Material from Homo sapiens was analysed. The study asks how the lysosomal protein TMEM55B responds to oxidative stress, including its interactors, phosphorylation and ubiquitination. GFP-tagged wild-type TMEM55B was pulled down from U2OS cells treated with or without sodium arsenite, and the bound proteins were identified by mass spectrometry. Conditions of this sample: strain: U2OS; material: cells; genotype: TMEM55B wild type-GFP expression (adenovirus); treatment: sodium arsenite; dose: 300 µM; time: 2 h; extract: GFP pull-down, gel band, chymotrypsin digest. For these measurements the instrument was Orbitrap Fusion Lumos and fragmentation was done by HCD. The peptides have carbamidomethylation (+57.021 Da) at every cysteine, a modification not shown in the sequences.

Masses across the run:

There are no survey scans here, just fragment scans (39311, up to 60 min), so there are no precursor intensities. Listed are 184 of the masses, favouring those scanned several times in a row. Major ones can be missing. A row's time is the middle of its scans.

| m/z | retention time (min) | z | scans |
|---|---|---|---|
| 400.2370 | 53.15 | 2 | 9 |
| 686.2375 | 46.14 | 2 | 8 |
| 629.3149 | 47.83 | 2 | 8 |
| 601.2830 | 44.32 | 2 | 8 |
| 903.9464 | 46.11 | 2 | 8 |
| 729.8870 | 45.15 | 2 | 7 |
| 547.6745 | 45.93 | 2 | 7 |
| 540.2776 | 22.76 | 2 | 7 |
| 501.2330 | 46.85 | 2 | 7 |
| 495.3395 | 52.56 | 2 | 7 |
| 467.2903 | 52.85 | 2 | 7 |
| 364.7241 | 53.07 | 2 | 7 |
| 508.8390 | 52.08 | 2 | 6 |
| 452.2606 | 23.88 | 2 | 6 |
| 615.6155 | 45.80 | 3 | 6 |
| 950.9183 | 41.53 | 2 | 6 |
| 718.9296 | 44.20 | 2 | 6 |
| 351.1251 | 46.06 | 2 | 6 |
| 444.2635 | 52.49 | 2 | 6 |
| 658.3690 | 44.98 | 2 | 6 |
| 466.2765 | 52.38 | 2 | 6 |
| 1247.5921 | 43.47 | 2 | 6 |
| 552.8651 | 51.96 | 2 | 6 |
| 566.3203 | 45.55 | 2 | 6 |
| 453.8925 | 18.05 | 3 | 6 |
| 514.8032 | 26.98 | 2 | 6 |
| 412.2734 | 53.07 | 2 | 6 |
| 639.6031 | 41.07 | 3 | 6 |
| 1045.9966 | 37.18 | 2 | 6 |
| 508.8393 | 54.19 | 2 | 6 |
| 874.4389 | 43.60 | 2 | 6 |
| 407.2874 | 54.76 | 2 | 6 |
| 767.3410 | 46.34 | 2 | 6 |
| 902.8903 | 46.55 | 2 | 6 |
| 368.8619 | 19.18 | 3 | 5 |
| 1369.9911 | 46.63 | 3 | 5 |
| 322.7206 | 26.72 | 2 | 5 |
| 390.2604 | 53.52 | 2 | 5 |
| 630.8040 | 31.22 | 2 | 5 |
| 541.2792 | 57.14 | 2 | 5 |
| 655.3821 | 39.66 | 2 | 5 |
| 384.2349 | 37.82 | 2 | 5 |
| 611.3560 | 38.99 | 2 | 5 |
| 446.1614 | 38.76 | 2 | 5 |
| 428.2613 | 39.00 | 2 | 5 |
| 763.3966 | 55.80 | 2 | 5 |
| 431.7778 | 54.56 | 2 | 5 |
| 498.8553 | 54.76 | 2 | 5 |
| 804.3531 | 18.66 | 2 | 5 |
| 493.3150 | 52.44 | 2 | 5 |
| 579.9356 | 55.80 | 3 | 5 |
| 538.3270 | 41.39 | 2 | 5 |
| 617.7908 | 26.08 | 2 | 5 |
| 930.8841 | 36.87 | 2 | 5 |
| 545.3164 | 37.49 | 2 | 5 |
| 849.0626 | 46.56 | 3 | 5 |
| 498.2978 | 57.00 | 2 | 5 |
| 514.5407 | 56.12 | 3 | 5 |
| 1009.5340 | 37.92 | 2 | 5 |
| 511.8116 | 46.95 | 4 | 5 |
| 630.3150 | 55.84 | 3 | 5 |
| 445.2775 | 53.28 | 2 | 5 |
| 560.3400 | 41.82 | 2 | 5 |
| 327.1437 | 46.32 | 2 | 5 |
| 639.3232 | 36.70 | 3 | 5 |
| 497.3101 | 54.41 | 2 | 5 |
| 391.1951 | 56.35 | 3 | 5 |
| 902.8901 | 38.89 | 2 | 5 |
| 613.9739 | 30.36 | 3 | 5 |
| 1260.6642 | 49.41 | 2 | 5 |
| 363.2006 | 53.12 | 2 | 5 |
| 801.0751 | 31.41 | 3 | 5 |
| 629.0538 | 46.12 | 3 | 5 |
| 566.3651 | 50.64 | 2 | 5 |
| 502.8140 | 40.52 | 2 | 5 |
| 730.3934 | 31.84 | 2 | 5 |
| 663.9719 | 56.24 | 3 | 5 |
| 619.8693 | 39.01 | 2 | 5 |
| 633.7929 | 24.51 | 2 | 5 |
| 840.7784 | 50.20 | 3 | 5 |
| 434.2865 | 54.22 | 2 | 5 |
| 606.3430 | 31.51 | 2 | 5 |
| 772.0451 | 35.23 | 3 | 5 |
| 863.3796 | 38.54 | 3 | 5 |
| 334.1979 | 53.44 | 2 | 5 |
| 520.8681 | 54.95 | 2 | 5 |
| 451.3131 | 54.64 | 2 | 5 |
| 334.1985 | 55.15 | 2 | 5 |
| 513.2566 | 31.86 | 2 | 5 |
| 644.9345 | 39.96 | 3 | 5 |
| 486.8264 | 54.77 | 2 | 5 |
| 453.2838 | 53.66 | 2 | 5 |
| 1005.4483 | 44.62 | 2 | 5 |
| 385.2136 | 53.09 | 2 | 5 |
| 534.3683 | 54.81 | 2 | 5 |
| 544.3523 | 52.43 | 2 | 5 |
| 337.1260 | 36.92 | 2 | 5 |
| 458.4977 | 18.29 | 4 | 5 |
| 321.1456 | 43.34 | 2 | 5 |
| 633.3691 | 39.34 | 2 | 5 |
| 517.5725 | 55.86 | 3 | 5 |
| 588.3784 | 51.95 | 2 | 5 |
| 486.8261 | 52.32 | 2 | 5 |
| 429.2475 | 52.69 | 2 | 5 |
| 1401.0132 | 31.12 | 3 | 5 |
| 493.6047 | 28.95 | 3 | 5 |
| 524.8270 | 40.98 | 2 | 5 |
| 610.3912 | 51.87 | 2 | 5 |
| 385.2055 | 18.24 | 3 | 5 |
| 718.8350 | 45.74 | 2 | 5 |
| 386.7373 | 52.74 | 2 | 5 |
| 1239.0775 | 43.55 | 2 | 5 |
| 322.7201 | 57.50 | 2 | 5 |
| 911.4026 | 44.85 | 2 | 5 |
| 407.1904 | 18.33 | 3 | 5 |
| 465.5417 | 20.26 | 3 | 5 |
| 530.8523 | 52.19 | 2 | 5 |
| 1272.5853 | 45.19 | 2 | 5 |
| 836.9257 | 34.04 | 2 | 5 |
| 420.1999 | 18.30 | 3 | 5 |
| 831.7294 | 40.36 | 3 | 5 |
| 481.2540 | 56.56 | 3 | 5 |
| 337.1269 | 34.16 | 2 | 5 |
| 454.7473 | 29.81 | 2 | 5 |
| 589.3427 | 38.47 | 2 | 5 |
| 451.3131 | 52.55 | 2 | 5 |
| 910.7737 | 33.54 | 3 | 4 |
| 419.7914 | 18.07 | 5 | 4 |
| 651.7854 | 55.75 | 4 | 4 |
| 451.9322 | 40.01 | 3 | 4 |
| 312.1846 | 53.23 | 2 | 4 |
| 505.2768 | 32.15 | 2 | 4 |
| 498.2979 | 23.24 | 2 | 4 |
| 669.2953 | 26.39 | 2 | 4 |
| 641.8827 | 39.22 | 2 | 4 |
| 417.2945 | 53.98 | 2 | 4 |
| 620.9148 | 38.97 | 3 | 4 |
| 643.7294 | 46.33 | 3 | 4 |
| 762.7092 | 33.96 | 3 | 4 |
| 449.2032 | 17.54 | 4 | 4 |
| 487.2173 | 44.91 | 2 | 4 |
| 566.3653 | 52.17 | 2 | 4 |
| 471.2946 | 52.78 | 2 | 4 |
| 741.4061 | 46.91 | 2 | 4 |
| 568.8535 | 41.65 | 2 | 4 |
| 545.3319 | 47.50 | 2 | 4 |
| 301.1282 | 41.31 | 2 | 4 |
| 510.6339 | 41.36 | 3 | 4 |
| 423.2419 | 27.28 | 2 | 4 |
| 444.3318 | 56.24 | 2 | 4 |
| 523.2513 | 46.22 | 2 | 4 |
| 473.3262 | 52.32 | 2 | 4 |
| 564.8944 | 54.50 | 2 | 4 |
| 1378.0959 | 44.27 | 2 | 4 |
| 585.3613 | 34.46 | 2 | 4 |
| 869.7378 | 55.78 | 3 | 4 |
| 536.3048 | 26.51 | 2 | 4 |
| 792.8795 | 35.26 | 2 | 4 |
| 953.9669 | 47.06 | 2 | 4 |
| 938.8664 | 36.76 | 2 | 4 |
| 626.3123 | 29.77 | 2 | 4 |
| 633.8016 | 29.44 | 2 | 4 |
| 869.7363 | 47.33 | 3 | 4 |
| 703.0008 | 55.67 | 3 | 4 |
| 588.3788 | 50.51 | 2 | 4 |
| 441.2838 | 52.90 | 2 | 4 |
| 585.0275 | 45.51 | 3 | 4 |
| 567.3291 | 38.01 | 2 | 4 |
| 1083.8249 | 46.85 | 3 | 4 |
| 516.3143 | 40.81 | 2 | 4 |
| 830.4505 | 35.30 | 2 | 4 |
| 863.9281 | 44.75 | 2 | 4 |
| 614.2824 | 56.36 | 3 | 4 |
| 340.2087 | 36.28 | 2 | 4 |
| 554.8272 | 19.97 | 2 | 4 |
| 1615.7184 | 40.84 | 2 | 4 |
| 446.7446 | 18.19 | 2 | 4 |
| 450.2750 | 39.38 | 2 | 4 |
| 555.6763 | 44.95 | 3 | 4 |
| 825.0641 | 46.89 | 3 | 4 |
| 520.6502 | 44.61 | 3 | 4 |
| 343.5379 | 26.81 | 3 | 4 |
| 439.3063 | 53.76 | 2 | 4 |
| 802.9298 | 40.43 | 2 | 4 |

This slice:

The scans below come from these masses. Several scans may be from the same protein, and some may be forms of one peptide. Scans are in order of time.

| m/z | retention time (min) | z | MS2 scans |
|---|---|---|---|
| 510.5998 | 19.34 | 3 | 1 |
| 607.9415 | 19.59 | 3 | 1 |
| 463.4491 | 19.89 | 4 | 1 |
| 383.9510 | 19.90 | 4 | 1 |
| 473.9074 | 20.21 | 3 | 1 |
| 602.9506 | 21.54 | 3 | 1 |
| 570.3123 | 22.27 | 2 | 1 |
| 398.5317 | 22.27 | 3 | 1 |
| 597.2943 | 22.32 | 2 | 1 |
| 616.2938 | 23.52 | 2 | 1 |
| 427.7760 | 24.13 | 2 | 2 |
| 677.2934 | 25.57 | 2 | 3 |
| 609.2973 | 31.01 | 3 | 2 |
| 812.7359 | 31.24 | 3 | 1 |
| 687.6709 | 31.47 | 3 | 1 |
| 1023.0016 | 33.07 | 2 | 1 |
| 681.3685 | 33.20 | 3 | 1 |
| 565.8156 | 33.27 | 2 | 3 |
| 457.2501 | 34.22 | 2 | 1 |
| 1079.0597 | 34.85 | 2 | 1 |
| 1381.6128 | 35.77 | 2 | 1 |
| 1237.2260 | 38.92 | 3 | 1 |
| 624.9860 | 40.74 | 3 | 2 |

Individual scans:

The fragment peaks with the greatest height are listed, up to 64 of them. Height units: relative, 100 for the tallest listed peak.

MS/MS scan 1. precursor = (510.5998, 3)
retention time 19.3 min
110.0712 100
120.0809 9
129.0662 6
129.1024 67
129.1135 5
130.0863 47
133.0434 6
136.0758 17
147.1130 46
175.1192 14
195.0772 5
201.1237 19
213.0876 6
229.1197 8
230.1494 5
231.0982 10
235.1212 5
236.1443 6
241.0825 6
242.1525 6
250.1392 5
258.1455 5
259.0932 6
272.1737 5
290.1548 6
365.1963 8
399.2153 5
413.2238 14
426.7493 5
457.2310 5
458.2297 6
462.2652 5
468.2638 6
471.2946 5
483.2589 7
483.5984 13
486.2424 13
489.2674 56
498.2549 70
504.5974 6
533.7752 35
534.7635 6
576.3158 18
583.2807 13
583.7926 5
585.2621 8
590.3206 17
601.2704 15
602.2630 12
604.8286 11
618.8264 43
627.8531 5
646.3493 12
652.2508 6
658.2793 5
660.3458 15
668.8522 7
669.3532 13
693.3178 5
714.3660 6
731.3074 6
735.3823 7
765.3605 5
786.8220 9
Ranked matches: {"GRREPVGQDALGM[Oxidation]K": "90%"}
Source protein: Neurogenic locus notch homolog protein 3 (NOTCH3, Q9UM47)
Fragment matches:
mz,ion
129.1024,y_1-H2O+
129.1135,Imm-R
130.0863,y_1-NH3+
147.1130,y_1+
230.1494,y_2-CH4SO+
242.1525,int(ALG)
250.1392,b_4++
290.1548,b_5-NH3++
471.2946,y_5-CH4SO+
489.2674,precursor-CH4SO+++
498.2549,b_9++
504.5974,precursor-H2O+++
533.7752,b_10++
590.3206,b_11++
618.8264,b_12++
735.3823,b_7-NH3+

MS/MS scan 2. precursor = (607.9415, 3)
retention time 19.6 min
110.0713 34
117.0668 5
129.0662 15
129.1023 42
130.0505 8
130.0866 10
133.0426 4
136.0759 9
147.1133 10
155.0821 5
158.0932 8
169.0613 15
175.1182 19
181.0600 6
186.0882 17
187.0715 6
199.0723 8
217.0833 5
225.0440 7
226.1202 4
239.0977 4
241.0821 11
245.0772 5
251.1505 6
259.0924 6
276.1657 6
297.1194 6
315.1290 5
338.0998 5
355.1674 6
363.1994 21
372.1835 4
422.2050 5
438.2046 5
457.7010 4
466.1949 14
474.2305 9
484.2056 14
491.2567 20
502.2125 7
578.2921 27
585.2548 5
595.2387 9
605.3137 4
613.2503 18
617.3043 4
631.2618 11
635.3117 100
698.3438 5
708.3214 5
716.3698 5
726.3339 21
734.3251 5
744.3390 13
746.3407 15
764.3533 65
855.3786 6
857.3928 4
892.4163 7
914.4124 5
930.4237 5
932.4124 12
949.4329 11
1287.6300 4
Ranked matches: {"EDKEELEGQEGSQSTR": "99%"}
Source protein: Coiled-coil domain-containing protein 9B (CCDC9B, Q6ZUT6)
Fragment matches:
mz,ion
158.0932,y_1-NH3+
169.0613,int(EG-H2O)
175.1182,y_1+
186.0882,int(GQ)
187.0715,int(EG)
217.0833,a_2+
241.0821,int(EE-H2O)
245.0772,b_2+
259.0924,int(EE)
276.1657,y_2+
297.1194,int(EGQ-H2O)
315.1290,int(EGQ)
355.1674,b_3-H2O+
363.1994,y_3+
438.2046,y_8-NH3++
474.2305,y_4-NH3+
484.2056,b_4-H2O+
491.2567,y_4+
502.2125,b_4+
578.2921,y_5+
585.2548,b_10-H2O++
613.2503,b_5-H2O+
617.3043,y_6-H2O+
631.2618,b_5+
635.3117,y_6+
726.3339,b_6-H2O+
744.3390,b_6+
746.3407,y_7-H2O+
764.3533,y_7+
855.3786,b_7-H2O+
892.4163,y_8+
932.4124,y_9-NH3+
949.4329,y_9+

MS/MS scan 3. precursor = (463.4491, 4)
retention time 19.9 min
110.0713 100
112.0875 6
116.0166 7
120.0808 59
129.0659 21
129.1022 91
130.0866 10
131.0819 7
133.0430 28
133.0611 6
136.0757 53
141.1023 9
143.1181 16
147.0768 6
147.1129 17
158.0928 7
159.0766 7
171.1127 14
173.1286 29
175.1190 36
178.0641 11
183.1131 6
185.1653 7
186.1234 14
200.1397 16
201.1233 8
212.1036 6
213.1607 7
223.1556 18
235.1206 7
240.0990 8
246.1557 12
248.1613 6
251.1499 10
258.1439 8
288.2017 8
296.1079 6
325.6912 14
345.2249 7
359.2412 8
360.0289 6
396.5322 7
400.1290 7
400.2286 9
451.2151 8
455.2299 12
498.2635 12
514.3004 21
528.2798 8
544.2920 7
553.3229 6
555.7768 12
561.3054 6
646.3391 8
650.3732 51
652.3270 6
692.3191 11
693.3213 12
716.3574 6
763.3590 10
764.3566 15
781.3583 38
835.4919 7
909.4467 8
Ranked matches: {"EQCCYN[Deamidated]CGKPGHLAR": "99%"}
Source protein: CCHC-type zinc finger nucleic acid binding protein (CNBP, P62633)
Fragment matches:
mz,ion
110.0713,Imm-H
112.0875,Imm-R-NH3
133.0430,Imm-C(cam)
136.0757,Imm-Y
158.0928,y_1-NH3+
175.1190,y_1+
240.0990,b_2-H2O+
246.1557,y_2+
325.6912,y_6++
359.2412,y_3+
400.1290,b_3-H2O+
498.2635,y_9++
553.3229,y_5+
555.7768,y_10++
650.3732,y_6+
835.4919,y_8+

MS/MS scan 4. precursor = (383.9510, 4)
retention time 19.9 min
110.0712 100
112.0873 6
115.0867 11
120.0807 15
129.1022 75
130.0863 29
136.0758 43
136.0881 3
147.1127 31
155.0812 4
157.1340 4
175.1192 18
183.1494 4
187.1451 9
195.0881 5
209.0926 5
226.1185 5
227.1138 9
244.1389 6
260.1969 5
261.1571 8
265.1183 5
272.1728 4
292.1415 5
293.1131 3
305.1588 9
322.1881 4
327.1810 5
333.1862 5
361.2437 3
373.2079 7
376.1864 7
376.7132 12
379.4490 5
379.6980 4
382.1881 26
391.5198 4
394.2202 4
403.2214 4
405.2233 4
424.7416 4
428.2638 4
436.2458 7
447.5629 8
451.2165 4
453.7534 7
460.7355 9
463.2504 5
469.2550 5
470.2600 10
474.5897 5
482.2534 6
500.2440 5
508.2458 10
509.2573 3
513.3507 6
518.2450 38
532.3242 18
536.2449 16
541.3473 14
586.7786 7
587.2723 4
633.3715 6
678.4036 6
Ranked matches: {"SRYEIRDDHTLK": "99%"}
Source protein: Roundabout homolog 1 (ROBO1, Q9Y6N7)
Fragment matches:
mz,ion
110.0712,Imm-H
112.0873,Imm-R-NH3
129.1022,y_1-H2O+
130.0863,y_1-NH3+
136.0758,Imm-Y
147.1127,y_1+
227.1138,b_2-NH3+
244.1389,b_2+
260.1969,y_2+
265.1183,int(YE-CO)
293.1131,int(YE)
333.1862,y_8+++
361.2437,y_3+
379.4490,precursor-H2O++++
379.6980,precursor-NH3++++
391.5198,b_9+++
394.2202,b_6-H2O++
403.2214,b_6++
460.7355,b_7++
500.2440,int(IRDD)
518.2450,b_8++
536.2449,b_4+
586.7786,b_9++

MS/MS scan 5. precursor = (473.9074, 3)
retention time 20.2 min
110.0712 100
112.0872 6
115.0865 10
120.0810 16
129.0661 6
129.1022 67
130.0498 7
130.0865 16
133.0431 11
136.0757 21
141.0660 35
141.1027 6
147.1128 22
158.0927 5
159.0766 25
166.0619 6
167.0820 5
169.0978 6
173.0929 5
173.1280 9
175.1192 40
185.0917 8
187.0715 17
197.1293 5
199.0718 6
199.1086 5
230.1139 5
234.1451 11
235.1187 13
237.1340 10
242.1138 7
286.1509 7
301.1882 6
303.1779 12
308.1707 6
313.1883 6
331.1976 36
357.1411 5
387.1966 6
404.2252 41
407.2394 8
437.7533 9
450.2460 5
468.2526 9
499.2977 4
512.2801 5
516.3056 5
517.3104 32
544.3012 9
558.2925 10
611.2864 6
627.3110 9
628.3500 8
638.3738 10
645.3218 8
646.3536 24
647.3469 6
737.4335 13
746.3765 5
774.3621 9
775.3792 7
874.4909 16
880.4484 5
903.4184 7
Ranked matches: {"KINSDSEELTQR": "99%"}
Source protein: Utrophin (UTRN, P46939)
Fragment matches:
mz,ion
112.0872,Imm-R-NH3
158.0927,y_1-NH3+
175.1192,y_1+
286.1509,y_2-NH3+
303.1779,y_2+
387.1966,y_3-NH3+
404.2252,y_3+
499.2977,y_4-H2O+
517.3104,y_4+
558.2925,b_5+
627.3110,b_6-H2O+
645.3218,b_6+
646.3536,y_5+
774.3621,b_7+

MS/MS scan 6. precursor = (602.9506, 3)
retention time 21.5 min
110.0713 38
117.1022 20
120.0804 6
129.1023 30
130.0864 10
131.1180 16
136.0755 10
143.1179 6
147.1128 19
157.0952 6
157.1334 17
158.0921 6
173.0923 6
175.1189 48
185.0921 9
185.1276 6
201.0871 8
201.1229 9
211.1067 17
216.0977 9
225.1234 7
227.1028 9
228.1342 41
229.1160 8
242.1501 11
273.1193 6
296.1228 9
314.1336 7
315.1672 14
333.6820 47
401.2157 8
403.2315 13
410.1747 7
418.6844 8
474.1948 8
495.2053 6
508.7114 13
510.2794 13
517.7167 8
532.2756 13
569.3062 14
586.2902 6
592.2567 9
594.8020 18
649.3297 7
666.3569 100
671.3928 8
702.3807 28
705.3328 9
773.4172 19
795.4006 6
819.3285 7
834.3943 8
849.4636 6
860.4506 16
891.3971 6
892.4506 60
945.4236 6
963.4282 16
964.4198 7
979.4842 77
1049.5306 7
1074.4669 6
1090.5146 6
Ranked matches: {"IDSHHDNQSAVAELDR": "99%"}
Source protein: Apoptosis-stimulating of p53 protein 2 (TP53BP2, Q13625)
Fragment matches:
mz,ion
110.0713,Imm-H
158.0921,y_1-NH3+
175.1189,y_1+
201.1229,a_2+
211.1067,b_2-H2O+
229.1160,b_2+
242.1501,int(AVA)
273.1193,y_2-NH3+
403.2315,y_3+
410.1747,b_7++
474.1948,b_8++
508.7114,b_9-H2O++
517.7167,b_9++
532.2756,y_4+
586.2902,y_5-NH3+
702.3807,y_6+
773.4172,y_7+
819.3285,b_7+
860.4506,y_8+

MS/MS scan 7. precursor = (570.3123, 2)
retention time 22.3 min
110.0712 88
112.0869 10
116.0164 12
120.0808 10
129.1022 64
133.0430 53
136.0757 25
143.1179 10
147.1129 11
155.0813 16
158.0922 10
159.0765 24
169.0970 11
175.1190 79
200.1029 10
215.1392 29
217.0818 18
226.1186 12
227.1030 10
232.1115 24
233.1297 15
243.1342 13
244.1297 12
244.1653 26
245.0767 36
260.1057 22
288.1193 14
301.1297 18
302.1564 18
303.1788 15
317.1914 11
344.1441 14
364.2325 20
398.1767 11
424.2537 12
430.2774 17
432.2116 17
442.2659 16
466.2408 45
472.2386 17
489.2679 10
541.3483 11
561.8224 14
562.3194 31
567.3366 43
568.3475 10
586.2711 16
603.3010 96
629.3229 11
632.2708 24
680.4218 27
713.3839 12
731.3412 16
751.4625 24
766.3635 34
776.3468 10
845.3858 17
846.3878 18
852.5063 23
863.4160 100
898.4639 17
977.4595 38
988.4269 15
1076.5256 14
Ranked matches: {"TGETALHLAAR": "99%"}
Source protein: Neurogenic locus notch homolog protein 3 (NOTCH3, Q9UM47) (or a close relative)
Fragment matches:
mz,ion
110.0712,Imm-H
112.0869,Imm-R-NH3
158.0922,y_1-NH3+
159.0765,b_2+
175.1190,y_1+
288.1193,b_3+
317.1914,y_3+
364.2325,int(LHL)
430.2774,y_4+
567.3366,y_5+
680.4218,y_6+
751.4625,y_7+
852.5063,y_8+
Probably mixed in: KDEVCVNPYHYQR (3+, m/z 569.94): b_2+ 244.1297, y_2+ 303.1788, y_3+ 466.2408, b_4+ 472.2386, y_4+ 603.3010, b_5+ 632.2708, b_6+ 731.3412, y_5+ 766.3635, b_7+ 845.3858, y_6+ 863.4160, y_7+ 977.4595, y_8+ 1076.5256

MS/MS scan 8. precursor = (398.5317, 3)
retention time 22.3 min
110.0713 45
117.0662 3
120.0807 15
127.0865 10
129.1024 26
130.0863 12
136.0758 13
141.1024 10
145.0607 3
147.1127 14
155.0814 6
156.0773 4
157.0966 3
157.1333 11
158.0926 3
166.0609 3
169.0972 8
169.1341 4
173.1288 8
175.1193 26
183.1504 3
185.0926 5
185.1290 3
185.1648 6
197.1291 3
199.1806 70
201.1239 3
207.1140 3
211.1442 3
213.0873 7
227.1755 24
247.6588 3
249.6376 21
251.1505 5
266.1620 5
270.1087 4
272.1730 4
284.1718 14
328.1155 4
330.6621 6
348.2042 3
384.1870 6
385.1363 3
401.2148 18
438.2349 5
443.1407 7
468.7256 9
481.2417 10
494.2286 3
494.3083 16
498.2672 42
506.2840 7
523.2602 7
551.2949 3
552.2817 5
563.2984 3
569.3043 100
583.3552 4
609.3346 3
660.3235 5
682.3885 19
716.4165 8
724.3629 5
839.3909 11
Ranked matches: {"LSGPDDDPLHK": "99%"}
Source protein: Dipeptidyl peptidase 9 (DPP9, Q86TI2)
Fragment matches:
mz,ion
110.0713,Imm-H
129.1024,y_1-H2O+
130.0863,y_1-NH3+
147.1127,y_1+
173.1288,a_2+
201.1239,b_2+
247.6588,y_4++
266.1620,y_2-H2O+
284.1718,y_2+
468.7256,y_8++
494.3083,y_4+
609.3346,y_5+
724.3629,y_6+
839.3909,y_7+
Probably mixed in: IIAPPER (2+, m/z 398.24): y_1+ 175.1193, b_2+ 227.1755, y_3+ 401.2148, y_4+ 498.2672, y_5+ 569.3043, y_6+ 682.3885

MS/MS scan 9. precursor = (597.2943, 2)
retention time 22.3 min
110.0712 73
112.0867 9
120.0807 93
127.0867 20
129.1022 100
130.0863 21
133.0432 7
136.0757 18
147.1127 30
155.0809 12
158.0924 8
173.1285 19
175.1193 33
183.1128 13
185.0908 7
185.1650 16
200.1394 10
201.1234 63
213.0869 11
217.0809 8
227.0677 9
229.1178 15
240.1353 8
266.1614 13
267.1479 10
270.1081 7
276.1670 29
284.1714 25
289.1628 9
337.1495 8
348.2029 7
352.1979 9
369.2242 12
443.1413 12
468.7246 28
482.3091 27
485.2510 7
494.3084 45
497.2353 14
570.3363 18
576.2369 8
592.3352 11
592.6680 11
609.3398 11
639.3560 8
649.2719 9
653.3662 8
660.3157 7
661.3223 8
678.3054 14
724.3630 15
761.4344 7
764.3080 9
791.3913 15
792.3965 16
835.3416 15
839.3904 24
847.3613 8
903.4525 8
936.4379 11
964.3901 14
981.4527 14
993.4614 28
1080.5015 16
Same neutral mass as scan 8, in a different charge state and at about the same time. The peaks in common include that scan's b_2+, y_1+, y_2+, y_4+, y_5+, y_6+, y_7+ and y_8++.
Ranked matches: {"LSGPDDDPLHK": "99%"}
Source protein: Dipeptidyl peptidase 9 (DPP9, Q86TI2)
Fragment matches:
mz,ion
110.0712,Imm-H
129.1022,y_1-H2O+
130.0863,y_1-NH3+
147.1127,y_1+
173.1285,a_2+
183.1128,b_2-H2O+
201.1234,b_2+
240.1353,b_3-H2O+
266.1614,y_2-H2O+
267.1479,y_2-NH3+
270.1081,int(GPD)
284.1714,y_2+
348.2029,int(PLH)
443.1413,int(PDDD)
468.7246,y_8++
494.3084,y_4+
497.2353,y_9++
609.3398,y_5+
724.3630,y_6+
839.3904,y_7+
936.4379,y_8+
993.4614,y_9+
1080.5015,y_10+

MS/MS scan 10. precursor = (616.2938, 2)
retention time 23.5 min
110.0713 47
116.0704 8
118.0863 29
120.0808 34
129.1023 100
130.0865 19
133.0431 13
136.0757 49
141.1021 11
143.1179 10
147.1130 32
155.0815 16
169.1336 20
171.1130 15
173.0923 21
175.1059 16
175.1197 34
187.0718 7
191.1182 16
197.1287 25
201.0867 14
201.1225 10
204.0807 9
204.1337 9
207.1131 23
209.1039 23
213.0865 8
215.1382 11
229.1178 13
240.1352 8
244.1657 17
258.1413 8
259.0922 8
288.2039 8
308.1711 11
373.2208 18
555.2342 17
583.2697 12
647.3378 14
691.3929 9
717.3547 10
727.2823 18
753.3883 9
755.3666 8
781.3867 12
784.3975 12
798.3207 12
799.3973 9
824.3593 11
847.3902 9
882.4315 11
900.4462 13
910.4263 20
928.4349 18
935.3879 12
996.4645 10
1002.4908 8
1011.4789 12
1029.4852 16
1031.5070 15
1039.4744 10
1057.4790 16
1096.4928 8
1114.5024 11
Ranked matches: {"EAALREEEEGV": "99%"}
Source protein: Melanoma-associated antigen 1 (MAGEA1, P43355)
Fragment matches:
mz,ion
118.0863,y_1+
173.0923,a_2+
175.1059,y_2+
201.0867,b_2+
781.3867,b_7-H2O+
799.3973,b_7+
847.3902,y_7+
900.4462,a_8+
910.4263,b_8-H2O+
928.4349,b_8+
1029.4852,a_9+
1031.5070,y_9+
1039.4744,b_9-H2O+
1057.4790,b_9+
1096.4928,b_10-H2O+
1114.5024,b_10+

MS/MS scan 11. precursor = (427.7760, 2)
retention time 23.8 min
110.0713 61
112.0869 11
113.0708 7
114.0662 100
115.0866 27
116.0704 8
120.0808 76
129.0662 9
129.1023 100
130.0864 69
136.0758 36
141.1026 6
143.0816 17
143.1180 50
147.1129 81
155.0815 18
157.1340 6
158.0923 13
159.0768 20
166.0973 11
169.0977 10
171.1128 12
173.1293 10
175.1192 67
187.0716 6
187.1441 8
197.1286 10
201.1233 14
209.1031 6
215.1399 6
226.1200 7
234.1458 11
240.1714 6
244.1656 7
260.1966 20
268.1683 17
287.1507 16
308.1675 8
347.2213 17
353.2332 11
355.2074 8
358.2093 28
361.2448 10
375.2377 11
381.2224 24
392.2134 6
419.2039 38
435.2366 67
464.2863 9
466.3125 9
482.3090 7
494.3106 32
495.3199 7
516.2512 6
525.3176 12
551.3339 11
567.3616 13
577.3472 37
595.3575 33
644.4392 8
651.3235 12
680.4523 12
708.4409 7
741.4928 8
Ranked matches: {"QPQLKLK": "40%", "something else": "60%"}
Fragment matches:
mz,ion
129.1023,y_1-H2O+
130.0864,y_1-NH3+
147.1129,y_1+
226.1200,b_2+
260.1966,y_2+
567.3616,a_5+
577.3472,b_5-H2O+
595.3575,b_5+
708.4409,b_6+

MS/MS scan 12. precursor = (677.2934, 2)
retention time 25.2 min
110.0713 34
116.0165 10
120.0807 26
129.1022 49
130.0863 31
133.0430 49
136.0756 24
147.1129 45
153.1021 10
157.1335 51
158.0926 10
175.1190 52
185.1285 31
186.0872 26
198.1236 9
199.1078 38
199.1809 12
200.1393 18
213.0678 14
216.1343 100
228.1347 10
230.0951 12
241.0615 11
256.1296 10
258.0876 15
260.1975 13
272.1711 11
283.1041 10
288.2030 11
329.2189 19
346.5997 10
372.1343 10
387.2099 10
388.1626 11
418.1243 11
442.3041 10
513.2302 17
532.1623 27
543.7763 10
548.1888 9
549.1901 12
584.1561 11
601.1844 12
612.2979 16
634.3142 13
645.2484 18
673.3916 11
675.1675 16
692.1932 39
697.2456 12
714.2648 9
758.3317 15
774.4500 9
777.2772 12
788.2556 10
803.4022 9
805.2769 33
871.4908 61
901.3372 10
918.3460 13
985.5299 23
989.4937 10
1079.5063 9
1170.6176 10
Ranked matches: no confident match

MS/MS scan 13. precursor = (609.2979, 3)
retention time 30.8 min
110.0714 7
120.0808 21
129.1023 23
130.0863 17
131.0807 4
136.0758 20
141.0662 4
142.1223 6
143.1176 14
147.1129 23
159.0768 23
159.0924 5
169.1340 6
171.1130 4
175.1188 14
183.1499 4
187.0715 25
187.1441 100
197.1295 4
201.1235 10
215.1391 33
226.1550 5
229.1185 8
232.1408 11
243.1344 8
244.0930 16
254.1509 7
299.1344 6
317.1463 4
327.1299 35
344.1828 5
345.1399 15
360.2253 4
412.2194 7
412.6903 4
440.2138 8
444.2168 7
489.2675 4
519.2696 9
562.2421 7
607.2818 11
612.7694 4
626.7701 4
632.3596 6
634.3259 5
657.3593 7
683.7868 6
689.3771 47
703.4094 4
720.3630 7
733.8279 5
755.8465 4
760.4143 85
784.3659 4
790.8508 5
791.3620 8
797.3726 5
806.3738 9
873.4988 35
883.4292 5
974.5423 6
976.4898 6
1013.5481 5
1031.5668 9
Ranked matches: {"TITLEVEPSDTIENVK with a potassium ion in place of a proton (+37.956 Da) (unlocalised)": "40%", "something else": "60%"}
Source protein: Ubiquitin-ribosomal protein eS31 fusion protein (RPS27A, P62979) (or a close relative), if the peptide is right
Fragment matches:
mz,ion
129.1023,y_1-H2O+
130.0863,y_1-NH3+
147.1129,y_1+
187.1441,a_2+
197.1295,b_2-H2O+
215.1391,b_2+
344.1828,int(TIE)
360.2253,y_3+
489.2675,y_4+
703.4094,y_6+
755.8465,y_13++
797.3726,y_14-H2O++
806.3738,y_14++

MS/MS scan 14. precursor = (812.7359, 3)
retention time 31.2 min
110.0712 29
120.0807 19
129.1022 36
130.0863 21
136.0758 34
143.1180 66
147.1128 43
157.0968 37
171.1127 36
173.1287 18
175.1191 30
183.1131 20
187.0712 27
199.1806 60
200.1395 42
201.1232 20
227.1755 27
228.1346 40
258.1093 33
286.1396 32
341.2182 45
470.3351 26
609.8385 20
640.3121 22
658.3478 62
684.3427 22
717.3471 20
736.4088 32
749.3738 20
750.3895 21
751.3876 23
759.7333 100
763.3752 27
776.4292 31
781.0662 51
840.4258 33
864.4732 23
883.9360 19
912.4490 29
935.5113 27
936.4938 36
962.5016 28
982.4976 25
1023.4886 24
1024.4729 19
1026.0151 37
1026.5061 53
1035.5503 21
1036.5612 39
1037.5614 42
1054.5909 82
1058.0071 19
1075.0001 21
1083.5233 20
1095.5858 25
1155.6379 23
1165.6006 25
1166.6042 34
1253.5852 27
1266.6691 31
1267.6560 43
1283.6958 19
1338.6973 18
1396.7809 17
Ranked matches: no confident match

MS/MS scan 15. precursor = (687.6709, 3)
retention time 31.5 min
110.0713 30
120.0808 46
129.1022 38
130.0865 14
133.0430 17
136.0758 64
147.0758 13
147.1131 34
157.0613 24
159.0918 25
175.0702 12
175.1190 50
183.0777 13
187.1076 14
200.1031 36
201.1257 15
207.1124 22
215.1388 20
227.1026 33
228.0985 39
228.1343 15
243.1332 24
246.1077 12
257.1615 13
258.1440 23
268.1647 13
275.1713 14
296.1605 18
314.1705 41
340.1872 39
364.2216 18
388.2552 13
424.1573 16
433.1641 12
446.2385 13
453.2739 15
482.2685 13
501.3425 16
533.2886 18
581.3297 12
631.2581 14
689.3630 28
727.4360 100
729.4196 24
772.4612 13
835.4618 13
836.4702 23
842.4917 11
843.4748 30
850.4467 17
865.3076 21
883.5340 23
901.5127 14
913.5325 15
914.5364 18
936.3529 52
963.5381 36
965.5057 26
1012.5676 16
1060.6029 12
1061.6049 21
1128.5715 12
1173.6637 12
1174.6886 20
Ranked matches: {"DYHNTSM[Oxidation]ALEGVPELLQK": "99%"}
Source protein: Ankyrin repeat domain-containing protein 13A (ANKRD13A, Q8IZ07)
Fragment matches:
mz,ion
110.0713,Imm-H
129.1022,y_1-H2O+
130.0865,y_1-NH3+
136.0758,Imm-Y
147.1131,y_1+
257.1615,y_2-H2O+
258.1440,y_2-NH3+
275.1713,y_2+
296.1605,int(ALE-H2O)
314.1705,int(ALE)
340.1872,int(PEL)
364.2216,y_6++
388.2552,y_3+
424.1573,b_7-H2O++
433.1641,b_7++
453.2739,int(PELL)
501.3425,y_4+
581.3297,int(PELLQ)
727.4360,y_6+
865.3076,b_7+
883.5340,y_8+
936.3529,b_8+
1012.5676,y_9+

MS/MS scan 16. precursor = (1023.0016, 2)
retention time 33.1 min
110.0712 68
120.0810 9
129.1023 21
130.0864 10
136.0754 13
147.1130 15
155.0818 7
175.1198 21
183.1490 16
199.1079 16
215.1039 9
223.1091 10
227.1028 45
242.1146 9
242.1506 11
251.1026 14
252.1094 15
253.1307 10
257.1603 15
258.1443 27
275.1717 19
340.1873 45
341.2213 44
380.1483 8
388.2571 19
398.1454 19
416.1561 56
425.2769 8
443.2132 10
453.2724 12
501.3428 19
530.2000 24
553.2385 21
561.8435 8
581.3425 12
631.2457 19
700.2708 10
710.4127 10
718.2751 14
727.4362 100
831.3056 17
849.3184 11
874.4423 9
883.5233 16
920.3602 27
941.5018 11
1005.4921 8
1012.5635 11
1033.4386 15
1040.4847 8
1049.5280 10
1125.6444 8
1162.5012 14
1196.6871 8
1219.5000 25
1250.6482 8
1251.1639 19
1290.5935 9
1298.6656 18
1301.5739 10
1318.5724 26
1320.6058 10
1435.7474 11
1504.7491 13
Against scan 15, the neutral mass is about 16.00 Da lighter. Shared peaks include scan 15's y_1+, y_2+, y_3+, y_4+, y_6+, y_8+ and y_9+. Shifted by that mass: that scan's b_7+ to 849.3184, b_8+ to 920.3602.
Ranked matches: {"DYHNTSMALEGVPELLQK": "99%"}
Source protein: Ankyrin repeat domain-containing protein 13A (ANKRD13A, Q8IZ07)
Fragment matches:
mz,ion
110.0712,Imm-H
129.1023,y_1-H2O+
130.0864,y_1-NH3+
136.0754,Imm-Y
147.1130,y_1+
199.1079,int(PE-CO)
227.1028,int(PE)
242.1506,int(LQ)
251.1026,a_2+
252.1094,int(HN)
257.1603,y_2-H2O+
258.1443,y_2-NH3+
275.1717,y_2+
340.1873,int(PEL)
388.2571,y_3+
398.1454,b_3-H2O+
416.1561,b_3+
453.2724,int(PELL)
501.3428,y_4+
530.2000,b_4+
631.2457,b_5+
700.2708,b_6-H2O+
710.4127,y_6-NH3+
718.2751,b_6+
727.4362,y_6+
831.3056,b_7-H2O+
849.3184,b_7+
883.5233,y_8+
920.3602,b_8+
1012.5635,y_9+
1033.4386,b_9+
1125.6444,y_10+
1196.6871,y_11+
1219.5000,b_11+
1318.5724,b_12+

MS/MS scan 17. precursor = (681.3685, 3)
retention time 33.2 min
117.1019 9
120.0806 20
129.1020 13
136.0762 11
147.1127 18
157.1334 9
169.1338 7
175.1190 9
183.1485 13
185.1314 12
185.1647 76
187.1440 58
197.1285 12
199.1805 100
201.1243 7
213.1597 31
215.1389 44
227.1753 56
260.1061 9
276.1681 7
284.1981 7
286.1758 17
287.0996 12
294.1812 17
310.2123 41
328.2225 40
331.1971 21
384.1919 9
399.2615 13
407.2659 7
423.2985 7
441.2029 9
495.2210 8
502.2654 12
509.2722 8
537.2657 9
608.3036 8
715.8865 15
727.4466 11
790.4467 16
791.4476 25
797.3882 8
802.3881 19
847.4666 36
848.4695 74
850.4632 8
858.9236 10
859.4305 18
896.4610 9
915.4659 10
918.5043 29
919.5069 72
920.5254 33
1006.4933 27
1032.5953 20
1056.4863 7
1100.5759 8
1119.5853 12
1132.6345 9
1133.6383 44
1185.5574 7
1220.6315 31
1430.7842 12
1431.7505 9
Ranked matches: {"TIQTLGSWGSLSKSKSSFK": "50%", "something else": "50%"}
Source protein: Ras GTPase-activating protein 2 (RASA2, Q15283), if the peptide is right
Fragment matches:
mz,ion
120.0806,Imm-F
129.1020,y_1-H2O+
147.1127,y_1+
187.1440,a_2+
197.1285,b_2-H2O+
215.1389,b_2+
276.1681,y_2-H2O+
294.1812,y_2+
850.4632,y_16++
Probably mixed in: IITLAGPTNAIFK (2+, m/z 679.91): b_2+ 227.1753, b_3+ 328.2225, y_3+ 407.2659, y_7+ 790.4467, y_8+ 847.4666, y_9+ 918.5043, y_11+ 1132.6345

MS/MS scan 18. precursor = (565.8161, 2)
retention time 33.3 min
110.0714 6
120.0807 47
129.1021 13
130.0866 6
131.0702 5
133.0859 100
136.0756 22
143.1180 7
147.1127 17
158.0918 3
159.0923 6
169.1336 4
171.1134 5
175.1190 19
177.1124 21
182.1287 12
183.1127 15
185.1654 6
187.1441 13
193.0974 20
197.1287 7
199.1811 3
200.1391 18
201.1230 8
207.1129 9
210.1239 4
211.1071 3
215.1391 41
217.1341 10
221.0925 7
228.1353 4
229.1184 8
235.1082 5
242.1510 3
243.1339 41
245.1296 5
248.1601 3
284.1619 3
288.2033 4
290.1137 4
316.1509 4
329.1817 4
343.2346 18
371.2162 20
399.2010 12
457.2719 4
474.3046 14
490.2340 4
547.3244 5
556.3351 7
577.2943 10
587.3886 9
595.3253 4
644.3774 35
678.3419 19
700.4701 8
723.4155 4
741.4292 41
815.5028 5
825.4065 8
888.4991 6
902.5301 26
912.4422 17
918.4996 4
Ranked matches: {"LEFPPGFPVK": "99%"}
Source protein: Ankyrin repeat domain-containing protein 13A (ANKRD13A, Q8IZ07)
Fragment matches:
mz,ion
120.0807,Imm-F
129.1021,y_1-H2O+
130.0866,y_1-NH3+
147.1127,y_1+
215.1391,a_2+
243.1339,b_2+
343.2346,y_3+
371.2162,y_7++
399.2010,int(FPPG)
547.3244,y_5+
595.3253,int(PPGFPV)
644.3774,y_6+
741.4292,y_7+
888.4991,y_8+
Probably mixed in: QVSDLISVLR (2+, m/z 565.33): y_1+ 175.1190, b_2+ 228.1353, y_2+ 288.2033, y_4+ 474.3046, y_5+ 587.3886, y_6+ 700.4701, y_7+ 815.5028, y_8+ 902.5301

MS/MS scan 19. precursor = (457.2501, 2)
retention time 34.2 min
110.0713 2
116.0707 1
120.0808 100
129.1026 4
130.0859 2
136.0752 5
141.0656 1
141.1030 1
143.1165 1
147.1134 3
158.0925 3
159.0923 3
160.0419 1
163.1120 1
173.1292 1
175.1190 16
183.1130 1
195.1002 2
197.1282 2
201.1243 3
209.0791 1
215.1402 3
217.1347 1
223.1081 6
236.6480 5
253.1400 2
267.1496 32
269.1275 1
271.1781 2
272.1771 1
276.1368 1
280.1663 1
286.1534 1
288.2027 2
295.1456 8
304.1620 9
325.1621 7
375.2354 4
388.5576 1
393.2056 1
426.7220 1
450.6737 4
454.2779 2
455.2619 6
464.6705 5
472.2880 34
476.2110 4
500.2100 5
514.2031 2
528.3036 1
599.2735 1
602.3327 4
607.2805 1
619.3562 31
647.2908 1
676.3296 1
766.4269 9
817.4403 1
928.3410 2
Ranked matches: {"FFFPSLR": "99%"}
Source protein: Melanoma-associated antigen 1 (MAGEA1, P43355)
Fragment matches:
mz,ion
120.0808,Imm-F
158.0925,y_1-NH3+
173.1292,int(SL-CO)
175.1190,y_1+
183.1130,int(SL-H2O)
201.1243,int(SL)
236.6480,y_4++
267.1496,a_2+
271.1781,y_2-NH3+
288.2027,y_2+
295.1456,b_2+
375.2354,y_3+
454.2779,y_4-H2O+
455.2619,y_4-NH3+
472.2880,y_4+
602.3327,y_5-NH3+
619.3562,y_5+
766.4269,y_6+

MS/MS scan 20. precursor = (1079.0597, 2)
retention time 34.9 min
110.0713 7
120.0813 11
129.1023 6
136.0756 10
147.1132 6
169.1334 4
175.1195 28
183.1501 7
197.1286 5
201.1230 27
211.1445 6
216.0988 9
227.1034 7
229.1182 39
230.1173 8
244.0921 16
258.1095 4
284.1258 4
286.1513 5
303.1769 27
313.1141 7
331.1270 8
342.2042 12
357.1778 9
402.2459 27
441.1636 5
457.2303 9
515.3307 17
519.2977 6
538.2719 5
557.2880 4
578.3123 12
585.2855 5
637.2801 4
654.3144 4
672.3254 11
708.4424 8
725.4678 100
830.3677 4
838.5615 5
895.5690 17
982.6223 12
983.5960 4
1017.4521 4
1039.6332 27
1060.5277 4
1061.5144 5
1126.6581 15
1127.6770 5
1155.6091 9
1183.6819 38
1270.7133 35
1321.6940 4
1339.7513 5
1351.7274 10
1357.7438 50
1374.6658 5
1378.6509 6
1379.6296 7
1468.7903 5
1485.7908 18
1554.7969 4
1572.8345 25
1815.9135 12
Ranked matches: {"DLIDQSQSSGSGSGLPLLVQR": "99%"}
Source protein: Bone morphogenetic protein receptor type-1A (BMPR1A, P36894)
Fragment matches:
mz,ion
175.1195,y_1+
183.1501,int(LP-CO)
201.1230,a_2+
211.1445,int(LP)
216.0988,int(QS)
229.1182,b_2+
244.0921,int(DQ)
286.1513,y_2-NH3+
303.1769,y_2+
313.1141,int(DQS-H2O)
331.1270,int(DQS)
342.2042,b_3+
357.1778,int(IDQ)
402.2459,y_3+
457.2303,b_4+
515.3307,y_4+
585.2855,b_5+
654.3144,b_6-H2O+
672.3254,b_6+
708.4424,y_6-NH3+
725.4678,y_6+
838.5615,y_7+
895.5690,y_8+
1039.6332,y_10+
1126.6581,y_11+
1183.6819,y_12+
1270.7133,y_13+
1357.7438,y_14+
1468.7903,y_15-NH3+
1485.7908,y_15+
1572.8345,y_16+
1815.9135,y_18+

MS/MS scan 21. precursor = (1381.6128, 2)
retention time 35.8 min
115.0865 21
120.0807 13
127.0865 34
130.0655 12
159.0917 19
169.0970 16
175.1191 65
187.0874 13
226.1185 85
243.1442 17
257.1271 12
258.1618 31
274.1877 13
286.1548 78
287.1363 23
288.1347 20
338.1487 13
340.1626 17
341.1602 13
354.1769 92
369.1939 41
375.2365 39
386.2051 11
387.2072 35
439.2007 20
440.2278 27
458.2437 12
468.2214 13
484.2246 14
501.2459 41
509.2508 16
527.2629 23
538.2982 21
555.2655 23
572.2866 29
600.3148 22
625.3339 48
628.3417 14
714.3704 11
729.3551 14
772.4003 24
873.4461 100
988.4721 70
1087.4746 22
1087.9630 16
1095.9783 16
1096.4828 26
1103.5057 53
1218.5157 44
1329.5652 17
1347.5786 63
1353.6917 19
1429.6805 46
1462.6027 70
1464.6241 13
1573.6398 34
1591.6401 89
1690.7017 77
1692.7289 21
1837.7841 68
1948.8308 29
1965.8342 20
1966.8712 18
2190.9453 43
Ranked matches: {"VWTANPQQFVEDEDDDTFSYTVR": "99%"}
Source protein: Importin-9 (IPO9, Q96P70)
Fragment matches:
mz,ion
120.0807,Imm-F
159.0917,Imm-W
175.1191,y_1+
226.1185,int(PQ)
257.1271,int(QQ)
258.1618,a_2+
274.1877,y_2+
286.1548,b_2+
287.1363,int(TAN)
288.1347,int(WT)
340.1626,int(NPQ)
354.1769,int(PQQ)
369.1939,b_3-H2O+
375.2365,y_3+
387.2072,b_3+
440.2278,b_4-H2O+
458.2437,b_4+
468.2214,int(NPQQ)
501.2459,int(PQQF)
538.2982,y_4+
555.2655,b_5-NH3+
572.2866,b_5+
600.3148,int(PQQFV)
625.3339,y_5+
729.3551,int(PQQFVE)
772.4003,y_6+
873.4461,y_7+
988.4721,y_8+
1087.4746,y_18-NH3++
1095.9783,y_18++
1096.4828,y_18++ isotope
1103.5057,y_9+
1218.5157,y_10+
1329.5652,y_11-H2O+
1347.5786,y_11+
1462.6027,y_12+
1573.6398,y_13-H2O+
1591.6401,y_13+
1690.7017,y_14+
1837.7841,y_15+
1948.8308,y_16-NH3+
1965.8342,y_16+
2190.9453,y_18+

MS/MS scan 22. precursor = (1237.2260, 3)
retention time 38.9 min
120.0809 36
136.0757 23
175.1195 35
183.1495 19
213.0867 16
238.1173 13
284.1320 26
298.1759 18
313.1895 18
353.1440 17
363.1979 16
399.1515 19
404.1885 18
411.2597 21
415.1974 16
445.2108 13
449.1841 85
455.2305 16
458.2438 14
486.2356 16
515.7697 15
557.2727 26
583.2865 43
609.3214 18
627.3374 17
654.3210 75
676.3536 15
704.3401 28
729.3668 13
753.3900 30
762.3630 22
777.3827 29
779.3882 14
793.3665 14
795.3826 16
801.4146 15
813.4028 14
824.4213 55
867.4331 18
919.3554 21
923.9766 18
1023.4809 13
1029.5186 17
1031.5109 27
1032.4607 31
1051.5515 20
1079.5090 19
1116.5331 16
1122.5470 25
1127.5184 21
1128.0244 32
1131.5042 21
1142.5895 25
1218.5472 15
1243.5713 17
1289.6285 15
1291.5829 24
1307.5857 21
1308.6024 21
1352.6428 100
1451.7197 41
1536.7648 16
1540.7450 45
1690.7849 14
Ranked matches: {"IGESEDCAGIVSFLCSPDASYVN[Deamidated]GENIAVAGYSTR": "85%", "something else": "15%"}
Source protein: Dehydrogenase/reductase SDR family member 2, mitochondrial (DHRS2, Q13268)
Fragment matches:
mz,ion
120.0809,Imm-F
136.0757,Imm-Y
175.1195,y_1+
363.1979,y_3+
583.2865,y_5+
654.3210,y_6+
753.3900,y_7+
824.4213,y_8+
919.3554,b_9+
1051.5515,y_10+
1131.5042,b_11+
1218.5472,b_12+
1352.6428,y_13+
1451.7197,y_14+

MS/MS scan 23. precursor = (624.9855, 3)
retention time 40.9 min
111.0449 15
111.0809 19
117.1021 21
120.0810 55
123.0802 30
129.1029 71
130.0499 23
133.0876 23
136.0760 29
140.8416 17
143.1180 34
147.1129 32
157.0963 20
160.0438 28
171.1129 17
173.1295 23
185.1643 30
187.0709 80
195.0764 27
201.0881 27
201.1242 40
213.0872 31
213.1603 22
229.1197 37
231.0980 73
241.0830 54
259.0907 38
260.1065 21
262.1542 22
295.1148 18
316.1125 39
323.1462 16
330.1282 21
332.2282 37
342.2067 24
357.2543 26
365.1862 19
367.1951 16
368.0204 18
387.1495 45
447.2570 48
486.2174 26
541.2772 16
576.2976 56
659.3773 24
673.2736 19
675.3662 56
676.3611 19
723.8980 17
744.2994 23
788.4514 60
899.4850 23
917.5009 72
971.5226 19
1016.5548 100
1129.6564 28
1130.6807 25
Ranked matches: unassigned

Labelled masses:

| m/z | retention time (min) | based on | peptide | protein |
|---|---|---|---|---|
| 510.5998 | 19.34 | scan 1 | GRREPVGQDALGM[Oxidation]K | NOTCH3 |
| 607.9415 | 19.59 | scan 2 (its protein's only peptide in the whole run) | EDKEELEGQEGSQSTR | CCDC9B (rests on one peptide) |
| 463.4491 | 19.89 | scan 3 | EQCCYN[Deamidated]CGKPGHLAR | CNBP |
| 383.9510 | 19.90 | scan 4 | SRYEIRDDHTLK | ROBO1 |
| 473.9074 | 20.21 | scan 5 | KINSDSEELTQR | UTRN |
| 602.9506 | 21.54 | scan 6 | IDSHHDNQSAVAELDR | TP53BP2 |
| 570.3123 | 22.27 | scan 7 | TGETALHLAAR | NOTCH3 (or a close relative) |
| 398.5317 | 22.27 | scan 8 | LSGPDDDPLHK | DPP9 |
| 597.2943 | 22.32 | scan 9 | LSGPDDDPLHK | DPP9 |
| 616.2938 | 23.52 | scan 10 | EAALREEEEGV | MAGEA1 |
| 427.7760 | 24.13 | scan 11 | QPQLKLK (only a guess) | - |
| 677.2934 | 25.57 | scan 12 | unlabelled | - |
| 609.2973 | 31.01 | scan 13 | TITLEVEPSDTIENVK with a potassium ion in place of a proton (+37.956 Da) (unlocalised) (only a guess) | RPS27A (or a close relative), if the peptide is right |
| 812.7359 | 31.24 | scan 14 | unlabelled | - |
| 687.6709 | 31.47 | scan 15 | DYHNTSM[Oxidation]ALEGVPELLQK | ANKRD13A |
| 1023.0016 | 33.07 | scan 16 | DYHNTSMALEGVPELLQK | ANKRD13A |
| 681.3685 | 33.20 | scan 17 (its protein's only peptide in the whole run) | TIQTLGSWGSLSKSKSSFK (only a guess) | RASA2, if the peptide is right (rests on one peptide) |
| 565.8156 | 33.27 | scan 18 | LEFPPGFPVK | ANKRD13A |
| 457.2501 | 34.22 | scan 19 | FFFPSLR | MAGEA1 |
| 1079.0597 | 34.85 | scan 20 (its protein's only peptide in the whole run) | DLIDQSQSSGSGSGLPLLVQR | BMPR1A (rests on one peptide) |
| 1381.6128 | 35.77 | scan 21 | VWTANPQQFVEDEDDDTFSYTVR | IPO9 |
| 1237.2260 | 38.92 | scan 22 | IGESEDCAGIVSFLCSPDASYVN[Deamidated]GENIAVAGYSTR | DHRS2 |
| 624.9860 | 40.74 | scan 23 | unlabelled | - |

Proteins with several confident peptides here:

- Scans 1 and 7: 2 peptides of Neurogenic locus notch homolog protein 3 (NOTCH3, Q9UM47). These scans cover residues 1692-1705 and 1838-1848 of its 2321 residues. 1 of the peptides could also come from a close relative.
- Scans 10 and 19: 2 peptides of Melanoma-associated antigen 1 (MAGEA1, P43355). These scans cover residues 292-309 of its 309 residues.
- Scans 15, 16 and 18: 2 peptides of Ankyrin repeat domain-containing protein 13A (ANKRD13A, Q8IZ07). These scans cover residues 98-115 and 401-410 of its 590 residues.